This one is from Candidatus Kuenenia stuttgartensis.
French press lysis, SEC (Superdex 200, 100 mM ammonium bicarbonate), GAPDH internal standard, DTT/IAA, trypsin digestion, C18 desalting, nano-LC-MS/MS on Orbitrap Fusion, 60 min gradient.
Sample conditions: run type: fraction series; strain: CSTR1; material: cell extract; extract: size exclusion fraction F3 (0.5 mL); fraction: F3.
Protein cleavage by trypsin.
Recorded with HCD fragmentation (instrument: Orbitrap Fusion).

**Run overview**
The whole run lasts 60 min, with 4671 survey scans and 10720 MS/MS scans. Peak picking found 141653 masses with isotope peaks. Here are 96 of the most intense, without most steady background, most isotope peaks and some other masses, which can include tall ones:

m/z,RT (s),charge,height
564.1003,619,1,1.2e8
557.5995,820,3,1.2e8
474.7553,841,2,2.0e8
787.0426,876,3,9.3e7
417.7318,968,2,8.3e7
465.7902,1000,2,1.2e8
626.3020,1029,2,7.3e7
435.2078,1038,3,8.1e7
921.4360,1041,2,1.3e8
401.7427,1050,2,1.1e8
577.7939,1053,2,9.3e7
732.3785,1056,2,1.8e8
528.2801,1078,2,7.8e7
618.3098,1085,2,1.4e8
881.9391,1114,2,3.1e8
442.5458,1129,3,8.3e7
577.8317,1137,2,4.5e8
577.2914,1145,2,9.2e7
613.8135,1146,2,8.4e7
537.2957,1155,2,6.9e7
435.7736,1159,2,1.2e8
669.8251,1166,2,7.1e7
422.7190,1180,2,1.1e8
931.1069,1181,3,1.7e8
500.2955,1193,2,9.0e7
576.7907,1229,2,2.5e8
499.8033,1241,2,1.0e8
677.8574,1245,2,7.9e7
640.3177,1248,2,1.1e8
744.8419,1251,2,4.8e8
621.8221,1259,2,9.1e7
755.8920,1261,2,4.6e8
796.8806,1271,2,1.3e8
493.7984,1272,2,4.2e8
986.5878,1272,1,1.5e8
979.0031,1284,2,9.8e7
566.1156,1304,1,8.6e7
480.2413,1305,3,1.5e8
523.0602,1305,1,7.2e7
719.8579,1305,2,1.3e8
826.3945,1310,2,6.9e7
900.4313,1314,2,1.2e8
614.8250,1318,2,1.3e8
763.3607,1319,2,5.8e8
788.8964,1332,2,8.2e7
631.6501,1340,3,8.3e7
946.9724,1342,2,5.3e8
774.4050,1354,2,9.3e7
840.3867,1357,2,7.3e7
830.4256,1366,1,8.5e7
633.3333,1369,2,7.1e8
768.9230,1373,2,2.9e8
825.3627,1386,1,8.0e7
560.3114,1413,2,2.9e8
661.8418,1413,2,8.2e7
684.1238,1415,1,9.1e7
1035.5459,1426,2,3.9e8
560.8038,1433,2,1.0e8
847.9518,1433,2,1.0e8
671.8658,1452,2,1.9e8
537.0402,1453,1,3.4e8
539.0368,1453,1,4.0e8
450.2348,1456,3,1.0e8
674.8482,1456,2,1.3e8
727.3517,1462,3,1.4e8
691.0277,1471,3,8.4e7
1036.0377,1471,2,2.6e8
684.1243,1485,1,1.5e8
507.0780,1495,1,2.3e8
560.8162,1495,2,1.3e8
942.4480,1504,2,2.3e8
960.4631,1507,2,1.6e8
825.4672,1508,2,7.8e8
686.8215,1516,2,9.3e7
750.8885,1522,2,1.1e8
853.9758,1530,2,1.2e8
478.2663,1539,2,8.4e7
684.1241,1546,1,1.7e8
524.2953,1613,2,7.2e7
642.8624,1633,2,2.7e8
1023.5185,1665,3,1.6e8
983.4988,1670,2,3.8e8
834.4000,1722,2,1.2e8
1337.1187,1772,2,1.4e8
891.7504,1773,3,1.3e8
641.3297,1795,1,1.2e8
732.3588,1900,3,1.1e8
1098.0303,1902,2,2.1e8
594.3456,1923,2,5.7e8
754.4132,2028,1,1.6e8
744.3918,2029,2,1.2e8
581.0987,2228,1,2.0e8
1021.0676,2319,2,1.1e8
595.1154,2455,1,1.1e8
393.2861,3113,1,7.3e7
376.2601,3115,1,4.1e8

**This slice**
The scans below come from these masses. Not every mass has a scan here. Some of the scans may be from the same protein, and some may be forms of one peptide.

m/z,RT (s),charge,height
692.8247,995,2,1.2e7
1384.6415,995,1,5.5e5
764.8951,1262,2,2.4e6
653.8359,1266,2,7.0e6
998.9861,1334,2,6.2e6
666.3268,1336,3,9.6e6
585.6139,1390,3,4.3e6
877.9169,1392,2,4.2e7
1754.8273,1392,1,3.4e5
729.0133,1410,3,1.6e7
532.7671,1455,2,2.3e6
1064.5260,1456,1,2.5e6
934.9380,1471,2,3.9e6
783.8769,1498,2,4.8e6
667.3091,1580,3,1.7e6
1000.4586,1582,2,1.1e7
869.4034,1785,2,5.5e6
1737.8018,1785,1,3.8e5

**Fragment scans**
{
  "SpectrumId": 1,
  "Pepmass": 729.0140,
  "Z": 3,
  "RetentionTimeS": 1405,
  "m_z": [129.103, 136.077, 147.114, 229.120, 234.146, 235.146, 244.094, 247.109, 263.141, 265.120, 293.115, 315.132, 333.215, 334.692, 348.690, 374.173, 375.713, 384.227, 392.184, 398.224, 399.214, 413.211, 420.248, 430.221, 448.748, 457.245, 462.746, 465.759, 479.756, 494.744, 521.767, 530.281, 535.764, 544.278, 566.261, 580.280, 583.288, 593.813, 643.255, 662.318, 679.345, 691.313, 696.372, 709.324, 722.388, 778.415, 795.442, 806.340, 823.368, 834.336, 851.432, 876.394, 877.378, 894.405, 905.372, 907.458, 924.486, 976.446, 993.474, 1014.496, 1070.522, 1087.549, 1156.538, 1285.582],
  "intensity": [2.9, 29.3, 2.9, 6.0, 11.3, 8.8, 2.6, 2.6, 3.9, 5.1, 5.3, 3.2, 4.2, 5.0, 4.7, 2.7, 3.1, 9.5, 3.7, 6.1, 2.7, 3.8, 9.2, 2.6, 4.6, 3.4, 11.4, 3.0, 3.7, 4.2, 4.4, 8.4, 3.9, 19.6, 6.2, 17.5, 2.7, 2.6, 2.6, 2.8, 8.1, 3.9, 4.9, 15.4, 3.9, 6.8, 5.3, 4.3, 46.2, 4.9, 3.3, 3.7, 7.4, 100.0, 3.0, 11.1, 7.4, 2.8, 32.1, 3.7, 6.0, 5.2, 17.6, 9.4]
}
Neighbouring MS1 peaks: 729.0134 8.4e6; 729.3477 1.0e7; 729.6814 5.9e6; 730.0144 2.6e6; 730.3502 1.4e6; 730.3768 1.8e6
Proposed peptide: (+57.02)-MNKQELVEYVANEC(+57.02)SVSK
Estimated confidence: 70%
Runners-up: something else - 30%
Protein: DNA-binding protein HU-alpha (hup, Q1Q4Q2, Kuenenia stuttgartiensis), if the peptide is right
Peak labels: 147.11 y(1), 234.15 y(2), 333.22 y(3), 420.25 y(4), 580.28 y(5), 709.32 y(6), 823.37 y(7), 894.41 y(8), 993.47 y(9), 1156.54 y(10), 1285.58 y(11), 976.45 b(16)^2, 129.10 y(1)-18, 691.31 y(6)-18, 806.34 y(7)-17, 876.39 y(8)-18, 877.38 y(8)-17, 229.12 int. VE, 235.15 int. YV-28, 244.09 int. NE, 263.14 int. YV, 265.12 int. EY-28, 293.12 int. EY, 315.13 int. ANE, 374.17 int. VEY-18, 392.18 int. VEY, 136.08 imm Y

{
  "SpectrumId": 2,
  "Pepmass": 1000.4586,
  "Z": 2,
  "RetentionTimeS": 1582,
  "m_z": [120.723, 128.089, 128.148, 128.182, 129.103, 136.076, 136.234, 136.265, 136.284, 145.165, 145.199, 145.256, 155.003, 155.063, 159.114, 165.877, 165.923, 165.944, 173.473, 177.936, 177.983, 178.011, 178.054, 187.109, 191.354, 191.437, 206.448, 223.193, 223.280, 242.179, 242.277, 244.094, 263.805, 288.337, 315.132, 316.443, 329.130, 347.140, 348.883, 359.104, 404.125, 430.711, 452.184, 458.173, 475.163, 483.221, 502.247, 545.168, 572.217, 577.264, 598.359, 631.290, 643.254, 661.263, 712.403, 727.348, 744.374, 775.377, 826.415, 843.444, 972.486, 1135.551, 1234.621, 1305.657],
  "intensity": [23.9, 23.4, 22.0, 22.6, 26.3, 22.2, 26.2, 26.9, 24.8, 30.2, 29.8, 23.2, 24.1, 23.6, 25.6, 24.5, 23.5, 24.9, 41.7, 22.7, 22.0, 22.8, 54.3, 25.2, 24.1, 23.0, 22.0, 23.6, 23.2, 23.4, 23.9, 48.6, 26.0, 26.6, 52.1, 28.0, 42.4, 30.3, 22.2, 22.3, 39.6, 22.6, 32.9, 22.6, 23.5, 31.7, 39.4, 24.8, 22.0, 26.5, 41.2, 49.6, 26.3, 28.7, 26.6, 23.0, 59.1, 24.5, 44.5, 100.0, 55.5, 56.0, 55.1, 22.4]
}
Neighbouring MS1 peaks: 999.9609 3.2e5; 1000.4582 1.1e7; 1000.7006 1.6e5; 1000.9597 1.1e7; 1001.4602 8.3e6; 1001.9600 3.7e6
Proposed peptide: MNKQELVEYVANEC(+57.02)SVS
Estimated confidence: 99%
Runners-up: n/a
Protein: DNA-binding protein HU-alpha (hup, Q1Q4Q2, Kuenenia stuttgartiensis)
Peak labels: 452.18 y(4), 502.25 b(4), 631.29 b(5), 744.37 b(6), 843.44 b(7), 972.49 b(8), 1135.55 b(9), 1234.62 b(10), 1305.66 b(11), 187.11 y(2)-18, 727.35 b(6)-17, 826.42 b(7)-17, 315.13 int. ANE, 329.13 int. C(+57.02)SV-18, 347.14 int. C(+57.02)SV, 404.13 int. NEC(+57.02), 475.16 int. ANEC(+57.02), 136.08 imm Y

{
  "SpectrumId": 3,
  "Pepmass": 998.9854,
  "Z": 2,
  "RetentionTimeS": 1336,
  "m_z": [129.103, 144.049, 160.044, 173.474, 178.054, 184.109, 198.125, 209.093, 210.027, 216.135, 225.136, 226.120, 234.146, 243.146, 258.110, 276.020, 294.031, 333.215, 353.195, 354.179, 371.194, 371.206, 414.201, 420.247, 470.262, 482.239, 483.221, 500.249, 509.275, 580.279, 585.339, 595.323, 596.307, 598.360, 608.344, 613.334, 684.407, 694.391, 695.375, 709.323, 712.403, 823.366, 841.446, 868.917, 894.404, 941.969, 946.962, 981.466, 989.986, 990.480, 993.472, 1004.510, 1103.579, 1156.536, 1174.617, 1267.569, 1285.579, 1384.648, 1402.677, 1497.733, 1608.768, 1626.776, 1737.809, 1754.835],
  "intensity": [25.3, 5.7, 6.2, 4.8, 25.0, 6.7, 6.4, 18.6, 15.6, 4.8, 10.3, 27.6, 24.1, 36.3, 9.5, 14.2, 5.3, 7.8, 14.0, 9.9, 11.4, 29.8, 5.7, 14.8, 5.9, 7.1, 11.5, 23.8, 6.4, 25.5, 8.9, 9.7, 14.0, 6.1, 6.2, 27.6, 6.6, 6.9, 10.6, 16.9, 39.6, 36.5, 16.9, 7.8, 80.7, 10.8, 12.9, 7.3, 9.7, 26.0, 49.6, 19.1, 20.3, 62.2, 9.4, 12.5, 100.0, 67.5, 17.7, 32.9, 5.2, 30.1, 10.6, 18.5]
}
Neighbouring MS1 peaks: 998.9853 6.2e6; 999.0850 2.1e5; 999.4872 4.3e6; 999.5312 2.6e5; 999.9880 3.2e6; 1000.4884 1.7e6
Proposed peptide: NKQELVEYVANEC(+57.02)SVSK
Estimated confidence: 99%
Runners-up: n/a
Protein: DNA-binding protein HU-alpha (hup, Q1Q4Q2, Kuenenia stuttgartiensis)
Peak labels: 234.15 y(2), 333.22 y(3), 420.25 y(4), 580.28 y(5), 709.32 y(6), 823.37 y(7), 894.40 y(8), 993.47 y(9), 1156.54 y(10), 1285.58 y(11), 1384.65 y(12), 1497.73 y(13), 1626.78 y(14), 1754.84 y(15), 941.97 y(16)^2, 243.15 b(2), 371.21 b(3), 500.25 b(4), 613.33 b(5), 712.40 b(6), 841.45 b(7), 1004.51 b(8), 1103.58 b(9), 1174.62 b(10), 129.10 y(1)-18, 216.14 y(2)-18, 1267.57 y(11)-18, 1608.77 y(14)-18, 1737.81 y(15)-17, 868.92 y(15)-18^2, 225.14 b(2)-18, 226.12 b(2)-17, 353.20 b(3)-18, 354.18 b(3)-17, 482.24 b(4)-18, 483.22 b(4)-17, 595.32 b(5)-18, 596.31 b(5)-17, 694.39 b(6)-18, 695.38 b(6)-17, 585.34 a(5), 684.41 a(6), 989.99 p-18^2, 990.48 p-17^2, 258.11 int. QE, 371.19 int. QEL, 414.20 int. VANE, 470.26 int. QELV

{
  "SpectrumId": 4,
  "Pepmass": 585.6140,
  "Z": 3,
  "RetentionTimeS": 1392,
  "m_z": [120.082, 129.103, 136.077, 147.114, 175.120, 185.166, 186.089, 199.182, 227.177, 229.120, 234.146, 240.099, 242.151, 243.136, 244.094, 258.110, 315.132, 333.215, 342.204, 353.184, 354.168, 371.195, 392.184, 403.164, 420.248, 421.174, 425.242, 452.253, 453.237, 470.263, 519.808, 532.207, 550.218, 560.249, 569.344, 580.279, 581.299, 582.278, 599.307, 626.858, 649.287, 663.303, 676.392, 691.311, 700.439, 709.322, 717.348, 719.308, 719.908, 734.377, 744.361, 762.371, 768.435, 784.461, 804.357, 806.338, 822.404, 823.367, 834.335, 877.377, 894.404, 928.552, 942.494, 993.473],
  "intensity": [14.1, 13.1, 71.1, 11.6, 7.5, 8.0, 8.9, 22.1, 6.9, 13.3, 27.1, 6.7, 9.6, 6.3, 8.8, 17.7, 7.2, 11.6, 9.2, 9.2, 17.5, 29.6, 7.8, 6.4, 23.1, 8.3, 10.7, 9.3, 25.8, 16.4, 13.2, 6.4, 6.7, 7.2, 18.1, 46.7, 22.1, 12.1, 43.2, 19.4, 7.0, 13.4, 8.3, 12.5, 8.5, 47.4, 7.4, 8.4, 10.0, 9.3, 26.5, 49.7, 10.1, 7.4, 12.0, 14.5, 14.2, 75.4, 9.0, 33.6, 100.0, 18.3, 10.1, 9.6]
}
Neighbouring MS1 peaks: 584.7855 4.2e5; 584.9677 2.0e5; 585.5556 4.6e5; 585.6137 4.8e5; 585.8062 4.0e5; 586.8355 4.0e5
Against scan 3, this peptide measures about 242.14 Da lighter. Recurring here: scan 3's y(2), y(3), y(4), y(5), y(6), y(7), y(8) and y(9). Moved by the same mass: that scan's b(4) to 258.11 (b(2) here), b(5) to 371.20 (b(3) here), b(6) to 470.26 (b(4) here), b(7) to 599.31 (b(5) here), b(8) to 762.37 (b(6) here).
Proposed peptide: QELVEYVANEC(+57.02)SVSK
Estimated confidence: 99%
Runners-up: n/a
Protein: DNA-binding protein HU-alpha (hup, Q1Q4Q2, Kuenenia stuttgartiensis)
Peak labels: 147.11 y(1), 234.15 y(2), 333.22 y(3), 420.25 y(4), 580.28 y(5), 709.32 y(6), 823.37 y(7), 894.40 y(8), 993.47 y(9), 258.11 b(2), 371.20 b(3), 470.26 b(4), 599.31 b(5), 762.37 b(6), 129.10 y(1)-18, 691.31 y(6)-18, 806.34 y(7)-17, 877.38 y(8)-17, 240.10 b(2)-18, 353.18 b(3)-18, 354.17 b(3)-17, 452.25 b(4)-18, 453.24 b(4)-17, 581.30 b(5)-18, 582.28 b(5)-17, 744.36 b(6)-18, 734.38 a(6), 186.09 int. AN, 229.12 int. VE, 243.14 int. EL, 244.09 int. NE, 315.13 int. ANE, 342.20 int. ELV, 392.18 int. VEY, 136.08 imm Y

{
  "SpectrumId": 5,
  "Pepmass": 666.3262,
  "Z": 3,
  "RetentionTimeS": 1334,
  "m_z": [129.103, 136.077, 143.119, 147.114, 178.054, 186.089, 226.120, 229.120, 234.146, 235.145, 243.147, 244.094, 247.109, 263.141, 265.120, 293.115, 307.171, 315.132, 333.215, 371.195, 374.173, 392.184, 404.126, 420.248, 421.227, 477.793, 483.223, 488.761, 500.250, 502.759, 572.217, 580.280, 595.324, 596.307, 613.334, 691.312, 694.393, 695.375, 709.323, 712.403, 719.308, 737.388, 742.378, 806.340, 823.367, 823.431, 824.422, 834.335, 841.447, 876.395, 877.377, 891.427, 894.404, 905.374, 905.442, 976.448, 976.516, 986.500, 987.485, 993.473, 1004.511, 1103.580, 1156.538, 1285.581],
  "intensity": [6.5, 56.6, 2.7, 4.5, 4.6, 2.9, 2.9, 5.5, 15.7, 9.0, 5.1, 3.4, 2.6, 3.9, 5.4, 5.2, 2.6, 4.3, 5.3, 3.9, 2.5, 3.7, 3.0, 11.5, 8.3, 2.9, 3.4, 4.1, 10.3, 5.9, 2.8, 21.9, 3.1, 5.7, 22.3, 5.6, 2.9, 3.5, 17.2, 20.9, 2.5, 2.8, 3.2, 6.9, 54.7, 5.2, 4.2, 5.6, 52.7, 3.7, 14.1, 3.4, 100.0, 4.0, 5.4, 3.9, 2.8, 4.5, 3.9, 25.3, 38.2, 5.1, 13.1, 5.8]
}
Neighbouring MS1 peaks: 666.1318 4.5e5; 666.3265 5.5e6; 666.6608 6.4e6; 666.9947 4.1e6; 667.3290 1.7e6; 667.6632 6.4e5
The same neutral mass as scan 3, at another charge and at about the same time. Shared peaks include scan 3's y(4), y(5), y(6), y(7), y(8), y(9), y(10) and y(11).
Proposed peptide: NKQELVEYVANEC(+57.02)SVSK
Estimated confidence: 99%
Runners-up: n/a
Protein: DNA-binding protein HU-alpha (hup, Q1Q4Q2, Kuenenia stuttgartiensis)
Peak labels: 147.11 y(1), 234.15 y(2), 333.22 y(3), 420.25 y(4), 580.28 y(5), 709.32 y(6), 823.37 y(7), 894.40 y(8), 993.47 y(9), 1156.54 y(10), 1285.58 y(11), 243.15 b(2), 500.25 b(4), 613.33 b(5), 307.17 b(5)^2, 712.40 b(6), 841.45 b(7), 421.23 b(7)^2, 1004.51 b(8), 502.76 b(8)^2, 1103.58 b(9), 129.10 y(1)-18, 691.31 y(6)-18, 806.34 y(7)-17, 876.40 y(8)-18, 877.38 y(8)-17, 976.45 y(9)-17, 226.12 b(2)-17, 483.22 b(4)-17, 595.32 b(5)-18, 596.31 b(5)-17, 694.39 b(6)-18, 695.38 b(6)-17, 823.43 b(7)-18, 824.42 b(7)-17, 986.50 b(8)-18, 987.49 b(8)-17, 976.52 a(8), 186.09 int. AN, 229.12 int. VE, 235.15 int. YV-28, 244.09 int. NE, 263.14 int. YV, 265.12 int. EY-28, 293.12 int. EY, 315.13 int. ANE, 371.20 int. QEL, 374.17 int. VEY-18, 392.18 int. VEY, 404.13 int. NEC(+57.02), 136.08 imm Y

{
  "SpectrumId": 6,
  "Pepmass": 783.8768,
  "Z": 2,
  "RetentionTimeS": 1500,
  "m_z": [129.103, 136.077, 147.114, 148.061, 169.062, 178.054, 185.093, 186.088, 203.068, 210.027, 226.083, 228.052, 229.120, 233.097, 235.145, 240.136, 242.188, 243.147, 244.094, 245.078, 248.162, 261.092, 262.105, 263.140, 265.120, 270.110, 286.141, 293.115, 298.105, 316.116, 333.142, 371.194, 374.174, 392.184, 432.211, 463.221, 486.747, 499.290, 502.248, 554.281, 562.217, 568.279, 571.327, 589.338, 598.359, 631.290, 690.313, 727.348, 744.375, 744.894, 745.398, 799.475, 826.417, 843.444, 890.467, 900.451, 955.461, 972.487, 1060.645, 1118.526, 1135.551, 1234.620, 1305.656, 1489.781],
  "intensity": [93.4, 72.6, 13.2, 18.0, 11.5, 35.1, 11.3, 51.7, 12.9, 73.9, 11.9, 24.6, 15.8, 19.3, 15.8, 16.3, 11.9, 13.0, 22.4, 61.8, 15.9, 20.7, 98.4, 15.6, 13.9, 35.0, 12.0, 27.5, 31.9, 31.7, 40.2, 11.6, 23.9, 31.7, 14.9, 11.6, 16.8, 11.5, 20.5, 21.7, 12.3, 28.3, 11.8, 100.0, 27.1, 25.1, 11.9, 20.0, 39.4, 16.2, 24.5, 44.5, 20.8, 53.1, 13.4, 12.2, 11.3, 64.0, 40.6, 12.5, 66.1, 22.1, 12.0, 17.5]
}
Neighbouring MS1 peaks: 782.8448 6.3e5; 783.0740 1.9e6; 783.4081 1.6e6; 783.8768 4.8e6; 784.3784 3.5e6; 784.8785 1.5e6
Compared with scan 2, the neutral mass is about 433.16 Da lighter. Shared peaks include that scan's b(4), b(5), b(6), b(7), b(8), b(9), b(10) and b(11).
Proposed peptide: MNKQELVEYVANE
Estimated confidence: 95%
Runners-up: n/a
Protein: DNA-binding protein HU-alpha (hup, Q1Q4Q2, Kuenenia stuttgartiensis)
Peak labels: 148.06 y(1), 262.11 y(2), 333.14 y(3), 432.21 y(4), 502.25 b(4), 631.29 b(5), 744.38 b(6), 843.44 b(7), 972.49 b(8), 486.75 b(8)^2, 1135.55 b(9), 568.28 b(9)^2, 1234.62 b(10), 1305.66 b(11), 244.09 y(2)-18, 245.08 y(2)-17, 316.12 y(3)-17, 727.35 b(6)-17, 826.42 b(7)-17, 955.46 b(8)-17, 1118.53 b(9)-17, 186.09 int. AN, 229.12 int. VE, 235.15 int. YV-28, 243.15 int. NK, 263.14 int. YV, 265.12 int. EY-28, 293.12 int. EY, 371.19 int. QEL, 374.17 int. VEY-18, 392.18 int. VEY, 463.22 int. EYVA, 499.29 int. KQEL, 136.08 imm Y

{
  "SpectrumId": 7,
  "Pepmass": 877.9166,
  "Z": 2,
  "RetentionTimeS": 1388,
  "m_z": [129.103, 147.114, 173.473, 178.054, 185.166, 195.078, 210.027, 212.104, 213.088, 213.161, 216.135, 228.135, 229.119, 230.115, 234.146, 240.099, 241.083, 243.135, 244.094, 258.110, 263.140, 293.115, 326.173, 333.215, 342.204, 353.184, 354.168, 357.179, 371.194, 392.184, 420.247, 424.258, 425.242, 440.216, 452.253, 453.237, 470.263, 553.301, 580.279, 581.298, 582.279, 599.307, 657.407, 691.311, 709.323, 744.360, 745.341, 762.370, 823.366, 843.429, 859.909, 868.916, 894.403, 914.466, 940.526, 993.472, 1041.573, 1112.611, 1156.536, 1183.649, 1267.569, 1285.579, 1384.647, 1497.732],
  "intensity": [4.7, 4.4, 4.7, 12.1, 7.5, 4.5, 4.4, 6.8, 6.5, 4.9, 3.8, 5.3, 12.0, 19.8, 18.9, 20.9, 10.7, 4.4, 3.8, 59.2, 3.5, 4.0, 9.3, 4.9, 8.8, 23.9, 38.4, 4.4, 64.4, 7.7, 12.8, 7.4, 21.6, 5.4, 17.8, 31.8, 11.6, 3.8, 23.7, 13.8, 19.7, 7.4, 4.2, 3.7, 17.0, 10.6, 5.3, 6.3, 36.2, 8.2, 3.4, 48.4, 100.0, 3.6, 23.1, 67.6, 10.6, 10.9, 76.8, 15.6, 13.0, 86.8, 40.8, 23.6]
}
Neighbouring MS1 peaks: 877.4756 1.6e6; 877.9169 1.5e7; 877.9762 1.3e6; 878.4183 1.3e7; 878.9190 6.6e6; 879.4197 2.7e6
The same neutral mass as scan 4, at another charge and at about the same time. Shared peaks include scan 4's y(2), y(3), y(4), y(5), y(6), y(7), y(8) and y(9).
Proposed peptide: QELVEYVANEC(+57.02)SVSK
Estimated confidence: 99%
Runners-up: n/a
Protein: DNA-binding protein HU-alpha (hup, Q1Q4Q2, Kuenenia stuttgartiensis)
Peak labels: 147.11 y(1), 234.15 y(2), 333.22 y(3), 420.25 y(4), 580.28 y(5), 709.32 y(6), 823.37 y(7), 894.40 y(8), 993.47 y(9), 1156.54 y(10), 1285.58 y(11), 1384.65 y(12), 1497.73 y(13), 258.11 b(2), 371.19 b(3), 470.26 b(4), 599.31 b(5), 762.37 b(6), 129.10 y(1)-18, 216.14 y(2)-18, 691.31 y(6)-18, 1267.57 y(11)-18, 240.10 b(2)-18, 241.08 b(2)-17, 353.18 b(3)-18, 354.17 b(3)-17, 452.25 b(4)-18, 453.24 b(4)-17, 581.30 b(5)-18, 582.28 b(5)-17, 744.36 b(6)-18, 745.34 b(6)-17, 843.43 b(7)-18, 914.47 b(8)-18, 230.12 a(2), 868.92 p-18^2, 185.17 int. LV-28, 213.16 int. LV, 229.12 int. VE, 243.14 int. EL, 244.09 int. NE, 263.14 int. YV, 293.12 int. EY, 342.20 int. ELV, 392.18 int. VEY

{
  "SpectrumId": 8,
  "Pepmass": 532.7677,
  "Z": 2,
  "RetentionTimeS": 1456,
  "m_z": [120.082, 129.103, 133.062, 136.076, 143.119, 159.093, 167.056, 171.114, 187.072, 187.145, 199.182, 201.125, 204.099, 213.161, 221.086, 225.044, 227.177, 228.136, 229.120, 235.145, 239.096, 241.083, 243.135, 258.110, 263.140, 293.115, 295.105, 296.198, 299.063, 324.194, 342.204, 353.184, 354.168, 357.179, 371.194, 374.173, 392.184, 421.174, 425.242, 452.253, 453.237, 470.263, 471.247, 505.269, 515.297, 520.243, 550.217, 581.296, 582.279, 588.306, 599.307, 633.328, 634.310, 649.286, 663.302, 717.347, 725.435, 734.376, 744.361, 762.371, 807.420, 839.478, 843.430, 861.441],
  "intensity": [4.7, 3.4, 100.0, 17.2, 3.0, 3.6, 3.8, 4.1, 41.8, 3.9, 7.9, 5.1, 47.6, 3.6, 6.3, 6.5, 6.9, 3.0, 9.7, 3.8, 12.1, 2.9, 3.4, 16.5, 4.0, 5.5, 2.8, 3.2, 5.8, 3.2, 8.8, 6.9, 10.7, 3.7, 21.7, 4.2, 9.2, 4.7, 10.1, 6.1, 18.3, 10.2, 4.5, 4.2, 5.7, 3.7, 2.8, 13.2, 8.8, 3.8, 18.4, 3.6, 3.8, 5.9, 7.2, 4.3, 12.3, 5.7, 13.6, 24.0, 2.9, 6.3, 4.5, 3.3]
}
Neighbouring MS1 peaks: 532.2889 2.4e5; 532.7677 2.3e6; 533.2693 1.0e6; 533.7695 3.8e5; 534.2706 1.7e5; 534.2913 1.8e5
Relative to scan 7, this peptide measures about 690.30 Da lighter. The peaks in common include that scan's b(2), b(3), b(4), b(5) and b(6). Moved by the same mass: that scan's y(8) to 204.10 (y(2) here).
Proposed peptide: QELVEYVAN
Estimated confidence: 99%
Runners-up: n/a
Protein: DNA-binding protein HU-alpha (hup, Q1Q4Q2, Kuenenia stuttgartiensis)
Peak labels: 133.06 y(1), 204.10 y(2), 258.11 b(2), 371.19 b(3), 470.26 b(4), 599.31 b(5), 762.37 b(6), 861.44 b(7), 187.07 y(2)-17, 241.08 b(2)-17, 353.18 b(3)-18, 354.17 b(3)-17, 452.25 b(4)-18, 453.24 b(4)-17, 581.30 b(5)-18, 582.28 b(5)-17, 744.36 b(6)-18, 843.43 b(7)-18, 734.38 a(6), 143.12 int. VA-28, 171.11 int. VA, 201.13 int. VE-28, 213.16 int. LV, 229.12 int. VE, 235.15 int. YV-28, 243.14 int. EL, 263.14 int. YV, 293.12 int. EY, 324.19 int. ELV-18, 342.20 int. ELV, 374.17 int. VEY-18, 392.18 int. VEY, 471.25 int. ELVE, 505.27 int. LVEY, 136.08 imm Y

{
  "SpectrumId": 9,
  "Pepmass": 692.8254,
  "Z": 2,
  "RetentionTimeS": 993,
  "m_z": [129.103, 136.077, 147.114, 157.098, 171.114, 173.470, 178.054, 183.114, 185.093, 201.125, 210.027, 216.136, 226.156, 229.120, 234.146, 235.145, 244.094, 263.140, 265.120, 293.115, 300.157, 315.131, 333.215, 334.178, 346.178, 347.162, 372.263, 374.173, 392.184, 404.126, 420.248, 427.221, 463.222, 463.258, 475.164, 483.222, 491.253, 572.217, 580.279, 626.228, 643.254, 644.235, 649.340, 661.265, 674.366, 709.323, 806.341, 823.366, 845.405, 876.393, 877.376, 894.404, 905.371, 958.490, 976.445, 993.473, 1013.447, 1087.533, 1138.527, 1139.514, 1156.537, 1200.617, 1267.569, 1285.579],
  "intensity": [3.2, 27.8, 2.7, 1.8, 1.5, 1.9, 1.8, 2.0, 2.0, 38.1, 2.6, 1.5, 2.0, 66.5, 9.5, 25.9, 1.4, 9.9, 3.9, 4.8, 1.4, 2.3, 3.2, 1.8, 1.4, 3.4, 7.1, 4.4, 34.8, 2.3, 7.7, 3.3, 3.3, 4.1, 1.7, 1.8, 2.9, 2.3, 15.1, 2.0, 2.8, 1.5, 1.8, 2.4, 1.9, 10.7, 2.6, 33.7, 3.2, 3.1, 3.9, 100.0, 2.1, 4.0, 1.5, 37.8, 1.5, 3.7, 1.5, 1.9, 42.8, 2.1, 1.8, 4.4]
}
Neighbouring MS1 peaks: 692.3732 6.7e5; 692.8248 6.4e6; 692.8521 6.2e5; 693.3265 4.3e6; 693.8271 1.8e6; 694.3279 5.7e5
Against scan 7, the neutral mass is about 370.18 Da lighter. Shared peaks include scan 7's y(4), y(5), y(6), y(7), y(8), y(9), y(10) and y(11). Shifted by that mass: scan 7's b(5) to 229.12 (b(2) here), b(6) to 392.18 (b(3) here).
Proposed peptide: VEYVANEC(+57.02)SVSK
Estimated confidence: 99%
Runners-up: n/a
Protein: DNA-binding protein HU-alpha (hup, Q1Q4Q2, Kuenenia stuttgartiensis)
Peak labels: 147.11 y(1), 234.15 y(2), 333.22 y(3), 420.25 y(4), 580.28 y(5), 709.32 y(6), 823.37 y(7), 894.40 y(8), 993.47 y(9), 1156.54 y(10), 1285.58 y(11), 229.12 b(2), 392.18 b(3), 491.25 b(4), 129.10 y(1)-18, 216.14 y(2)-18, 806.34 y(7)-17, 876.39 y(8)-18, 877.38 y(8)-17, 976.45 y(9)-17, 1138.53 y(10)-18, 1139.51 y(10)-17, 1267.57 y(11)-18, 374.17 b(3)-18, 201.13 a(2), 463.26 a(4), 171.11 int. VA, 235.15 int. YV-28, 244.09 int. NE, 263.14 int. YV, 265.12 int. EY-28, 293.12 int. EY, 315.13 int. ANE, 334.18 int. YVA, 404.13 int. NEC(+57.02), 463.22 int. EYVA, 475.16 int. ANEC(+57.02), 136.08 imm Y

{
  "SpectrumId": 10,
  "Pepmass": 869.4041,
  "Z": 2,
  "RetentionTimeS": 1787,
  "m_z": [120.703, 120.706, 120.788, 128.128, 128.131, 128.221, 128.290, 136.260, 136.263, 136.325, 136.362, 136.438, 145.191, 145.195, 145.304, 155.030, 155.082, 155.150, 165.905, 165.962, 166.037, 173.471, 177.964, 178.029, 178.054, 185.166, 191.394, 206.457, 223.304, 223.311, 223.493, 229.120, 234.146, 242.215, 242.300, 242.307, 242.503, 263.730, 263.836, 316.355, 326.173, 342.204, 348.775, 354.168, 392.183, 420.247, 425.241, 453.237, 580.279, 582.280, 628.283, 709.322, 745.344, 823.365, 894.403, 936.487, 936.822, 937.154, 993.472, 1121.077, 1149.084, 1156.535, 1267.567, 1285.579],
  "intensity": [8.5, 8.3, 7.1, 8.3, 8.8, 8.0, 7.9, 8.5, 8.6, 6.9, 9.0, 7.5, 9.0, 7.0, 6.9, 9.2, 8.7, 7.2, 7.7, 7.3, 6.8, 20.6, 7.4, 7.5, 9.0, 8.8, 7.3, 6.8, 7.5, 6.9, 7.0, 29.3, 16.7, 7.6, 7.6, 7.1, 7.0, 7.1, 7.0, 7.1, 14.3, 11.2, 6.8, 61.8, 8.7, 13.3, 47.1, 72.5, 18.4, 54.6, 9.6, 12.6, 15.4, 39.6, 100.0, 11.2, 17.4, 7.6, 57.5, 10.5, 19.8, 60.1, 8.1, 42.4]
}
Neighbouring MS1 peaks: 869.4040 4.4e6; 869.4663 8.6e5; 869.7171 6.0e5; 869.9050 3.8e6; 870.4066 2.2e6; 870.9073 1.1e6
Compared with scan 7, the neutral mass is about 17.03 Da lighter. Recurring here: scan 7's y(4), y(5), y(6), y(7), y(8), y(9), y(10) and y(11). Moved by the same mass: scan 7's b(3) to 354.17, b(4) to 453.24, b(5) to 582.28, b(6) to 745.34.
Proposed peptide: (-17.03)-QELVEYVANEC(+57.02)SVSK
Estimated confidence: 99%
Runners-up: n/a
Protein: DNA-binding protein HU-alpha (hup, Q1Q4Q2, Kuenenia stuttgartiensis)
Peak labels: 234.15 y(2), 420.25 y(4), 580.28 y(5), 709.32 y(6), 823.37 y(7), 894.40 y(8), 993.47 y(9), 1156.54 y(10), 1285.58 y(11), 354.17 b(3), 453.24 b(4), 582.28 b(5), 745.34 b(6), 1267.57 y(11)-18, 326.17 a(3), 425.24 a(4), 229.12 int. VE, 342.20 int. ELV, 392.18 int. VEY

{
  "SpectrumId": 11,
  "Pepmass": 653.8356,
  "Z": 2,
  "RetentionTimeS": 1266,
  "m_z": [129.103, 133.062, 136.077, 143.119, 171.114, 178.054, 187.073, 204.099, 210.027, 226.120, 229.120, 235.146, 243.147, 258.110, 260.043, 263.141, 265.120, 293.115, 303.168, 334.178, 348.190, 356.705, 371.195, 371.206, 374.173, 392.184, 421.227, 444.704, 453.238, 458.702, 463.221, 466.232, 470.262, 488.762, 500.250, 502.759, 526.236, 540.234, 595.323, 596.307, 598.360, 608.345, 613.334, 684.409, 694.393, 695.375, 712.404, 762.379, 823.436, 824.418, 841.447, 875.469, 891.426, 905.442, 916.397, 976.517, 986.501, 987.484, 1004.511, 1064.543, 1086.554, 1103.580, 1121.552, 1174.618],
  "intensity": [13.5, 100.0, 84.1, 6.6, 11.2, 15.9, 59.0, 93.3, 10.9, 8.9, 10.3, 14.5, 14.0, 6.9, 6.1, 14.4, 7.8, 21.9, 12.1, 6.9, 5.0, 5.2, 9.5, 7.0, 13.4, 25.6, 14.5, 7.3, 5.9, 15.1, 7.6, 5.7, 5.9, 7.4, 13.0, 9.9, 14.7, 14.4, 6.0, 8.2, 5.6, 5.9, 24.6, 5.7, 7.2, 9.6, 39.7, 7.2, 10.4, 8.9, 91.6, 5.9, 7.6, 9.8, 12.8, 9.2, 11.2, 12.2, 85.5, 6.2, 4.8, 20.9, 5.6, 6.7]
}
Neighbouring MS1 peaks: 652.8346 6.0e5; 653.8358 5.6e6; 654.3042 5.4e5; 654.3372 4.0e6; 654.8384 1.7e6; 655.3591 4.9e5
Against scan 8, this peptide measures about 242.14 Da heavier. Shared peaks include scan 8's y(1) and y(2). Moved by the same mass: that scan's b(2) to 500.25 (b(4) here), b(3) to 613.33 (b(5) here), b(4) to 712.40 (b(6) here), b(5) to 841.45 (b(7) here), b(6) to 1004.51 (b(8) here).
Proposed peptide: NKQELVEYVAN
Estimated confidence: 99%
Runners-up: n/a
Protein: DNA-binding protein HU-alpha (hup, Q1Q4Q2, Kuenenia stuttgartiensis)
Peak labels: 133.06 y(1), 204.10 y(2), 303.17 y(3), 466.23 y(4), 243.15 b(2), 371.21 b(3), 500.25 b(4), 613.33 b(5), 712.40 b(6), 356.71 b(6)^2, 841.45 b(7), 421.23 b(7)^2, 1004.51 b(8), 502.76 b(8)^2, 1103.58 b(9), 1174.62 b(10), 187.07 y(2)-17, 226.12 b(2)-17, 595.32 b(5)-18, 596.31 b(5)-17, 694.39 b(6)-18, 695.38 b(6)-17, 348.19 b(6)-17^2, 823.44 b(7)-18, 824.42 b(7)-17, 986.50 b(8)-18, 987.48 b(8)-17, 1086.55 b(9)-17, 684.41 a(6), 976.52 a(8), 143.12 int. VA-28, 171.11 int. VA, 229.12 int. VE, 235.15 int. YV-28, 258.11 int. QE, 263.14 int. YV, 265.12 int. EY-28, 293.12 int. EY, 334.18 int. YVA, 371.20 int. QEL, 374.17 int. VEY-18, 392.18 int. VEY, 463.22 int. EYVA, 470.26 int. QELV, 136.08 imm Y

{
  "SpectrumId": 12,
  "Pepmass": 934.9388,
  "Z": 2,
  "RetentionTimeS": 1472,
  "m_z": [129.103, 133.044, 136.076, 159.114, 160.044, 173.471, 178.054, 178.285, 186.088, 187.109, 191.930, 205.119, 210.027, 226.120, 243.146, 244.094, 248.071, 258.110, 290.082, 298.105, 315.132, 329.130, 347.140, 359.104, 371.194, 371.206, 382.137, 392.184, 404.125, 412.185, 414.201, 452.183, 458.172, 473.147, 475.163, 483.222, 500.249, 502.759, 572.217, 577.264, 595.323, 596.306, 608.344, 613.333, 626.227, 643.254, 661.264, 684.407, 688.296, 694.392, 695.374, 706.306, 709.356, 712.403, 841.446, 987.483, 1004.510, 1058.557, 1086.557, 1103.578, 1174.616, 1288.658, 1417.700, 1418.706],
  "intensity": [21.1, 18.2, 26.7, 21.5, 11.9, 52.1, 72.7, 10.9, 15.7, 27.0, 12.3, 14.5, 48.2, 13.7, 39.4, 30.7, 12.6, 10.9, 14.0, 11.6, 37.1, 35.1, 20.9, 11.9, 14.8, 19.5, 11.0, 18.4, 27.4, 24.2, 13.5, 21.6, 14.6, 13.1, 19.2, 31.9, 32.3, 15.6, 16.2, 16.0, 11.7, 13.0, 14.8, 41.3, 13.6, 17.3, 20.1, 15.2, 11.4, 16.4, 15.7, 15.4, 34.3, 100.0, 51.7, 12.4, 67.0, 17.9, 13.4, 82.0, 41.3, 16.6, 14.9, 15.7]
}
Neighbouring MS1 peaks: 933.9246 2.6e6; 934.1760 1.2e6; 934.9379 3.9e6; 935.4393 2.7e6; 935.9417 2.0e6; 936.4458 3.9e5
Compared with scan 3, the neutral mass is about 128.09 Da lighter. Recurring here: scan 3's b(3), b(4), b(5), b(6), b(7), b(8), b(9) and b(10). Moved by the same mass: scan 3's y(3) to 205.12 (y(2) here), y(5) to 452.18 (y(4) here).
Proposed peptide: NKQELVEYVANEC(+57.02)SVS
Estimated confidence: 99%
Runners-up: n/a
Protein: DNA-binding protein HU-alpha (hup, Q1Q4Q2, Kuenenia stuttgartiensis)
Peak labels: 205.12 y(2), 452.18 y(4), 243.15 b(2), 371.21 b(3), 500.25 b(4), 613.33 b(5), 712.40 b(6), 841.45 b(7), 1004.51 b(8), 502.76 b(8)^2, 1103.58 b(9), 1174.62 b(10), 1288.66 b(11), 1417.70 b(12), 709.36 b(12)^2, 187.11 y(2)-18, 226.12 b(2)-17, 483.22 b(4)-17, 595.32 b(5)-18, 596.31 b(5)-17, 694.39 b(6)-18, 695.37 b(6)-17, 987.48 b(8)-17, 1086.56 b(9)-17, 684.41 a(6), 186.09 int. AN, 244.09 int. NE, 248.07 int. C(+57.02)S, 258.11 int. QE, 290.08 int. EC(+57.02), 315.13 int. ANE, 329.13 int. C(+57.02)SV-18, 347.14 int. C(+57.02)SV, 371.19 int. QEL, 392.18 int. VEY, 404.13 int. NEC(+57.02), 414.20 int. VANE, 475.16 int. ANEC(+57.02), 133.04 imm C(cam), 136.08 imm Y, 1418.71 b(12)+i

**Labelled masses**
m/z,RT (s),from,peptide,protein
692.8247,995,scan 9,VEYVANEC(+57.02)SVSK,hup
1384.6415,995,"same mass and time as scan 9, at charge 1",VEYVANEC(+57.02)SVSK,hup
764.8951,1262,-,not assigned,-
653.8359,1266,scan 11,NKQELVEYVAN,hup
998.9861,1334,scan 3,NKQELVEYVANEC(+57.02)SVSK,hup
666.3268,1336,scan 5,NKQELVEYVANEC(+57.02)SVSK,hup
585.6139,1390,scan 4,QELVEYVANEC(+57.02)SVSK,hup
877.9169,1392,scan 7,QELVEYVANEC(+57.02)SVSK,hup
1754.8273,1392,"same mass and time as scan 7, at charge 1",QELVEYVANEC(+57.02)SVSK,hup
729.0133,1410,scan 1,(+57.02)-MNKQELVEYVANEC(+57.02)SVSK (uncertain),"hup, if the peptide is right"
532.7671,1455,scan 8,QELVEYVAN,hup
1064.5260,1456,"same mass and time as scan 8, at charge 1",QELVEYVAN,hup
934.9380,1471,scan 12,NKQELVEYVANEC(+57.02)SVS,hup
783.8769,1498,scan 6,MNKQELVEYVANE,hup
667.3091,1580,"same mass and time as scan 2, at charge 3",MNKQELVEYVANEC(+57.02)SVS,hup
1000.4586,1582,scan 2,MNKQELVEYVANEC(+57.02)SVS,hup
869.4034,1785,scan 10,(-17.03)-QELVEYVANEC(+57.02)SVSK,hup
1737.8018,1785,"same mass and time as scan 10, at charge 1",(-17.03)-QELVEYVANEC(+57.02)SVSK,hup

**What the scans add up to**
- Scans 2, 3, 4, 5, 6, 7, 8, 9, 10, 11 and 12: 8 peptides of DNA-binding protein HU-alpha (hup, Q1Q4Q2, Kuenenia stuttgartiensis). These scans cover residues 1-18 of its 103 residues. Scan 1 may belong here too.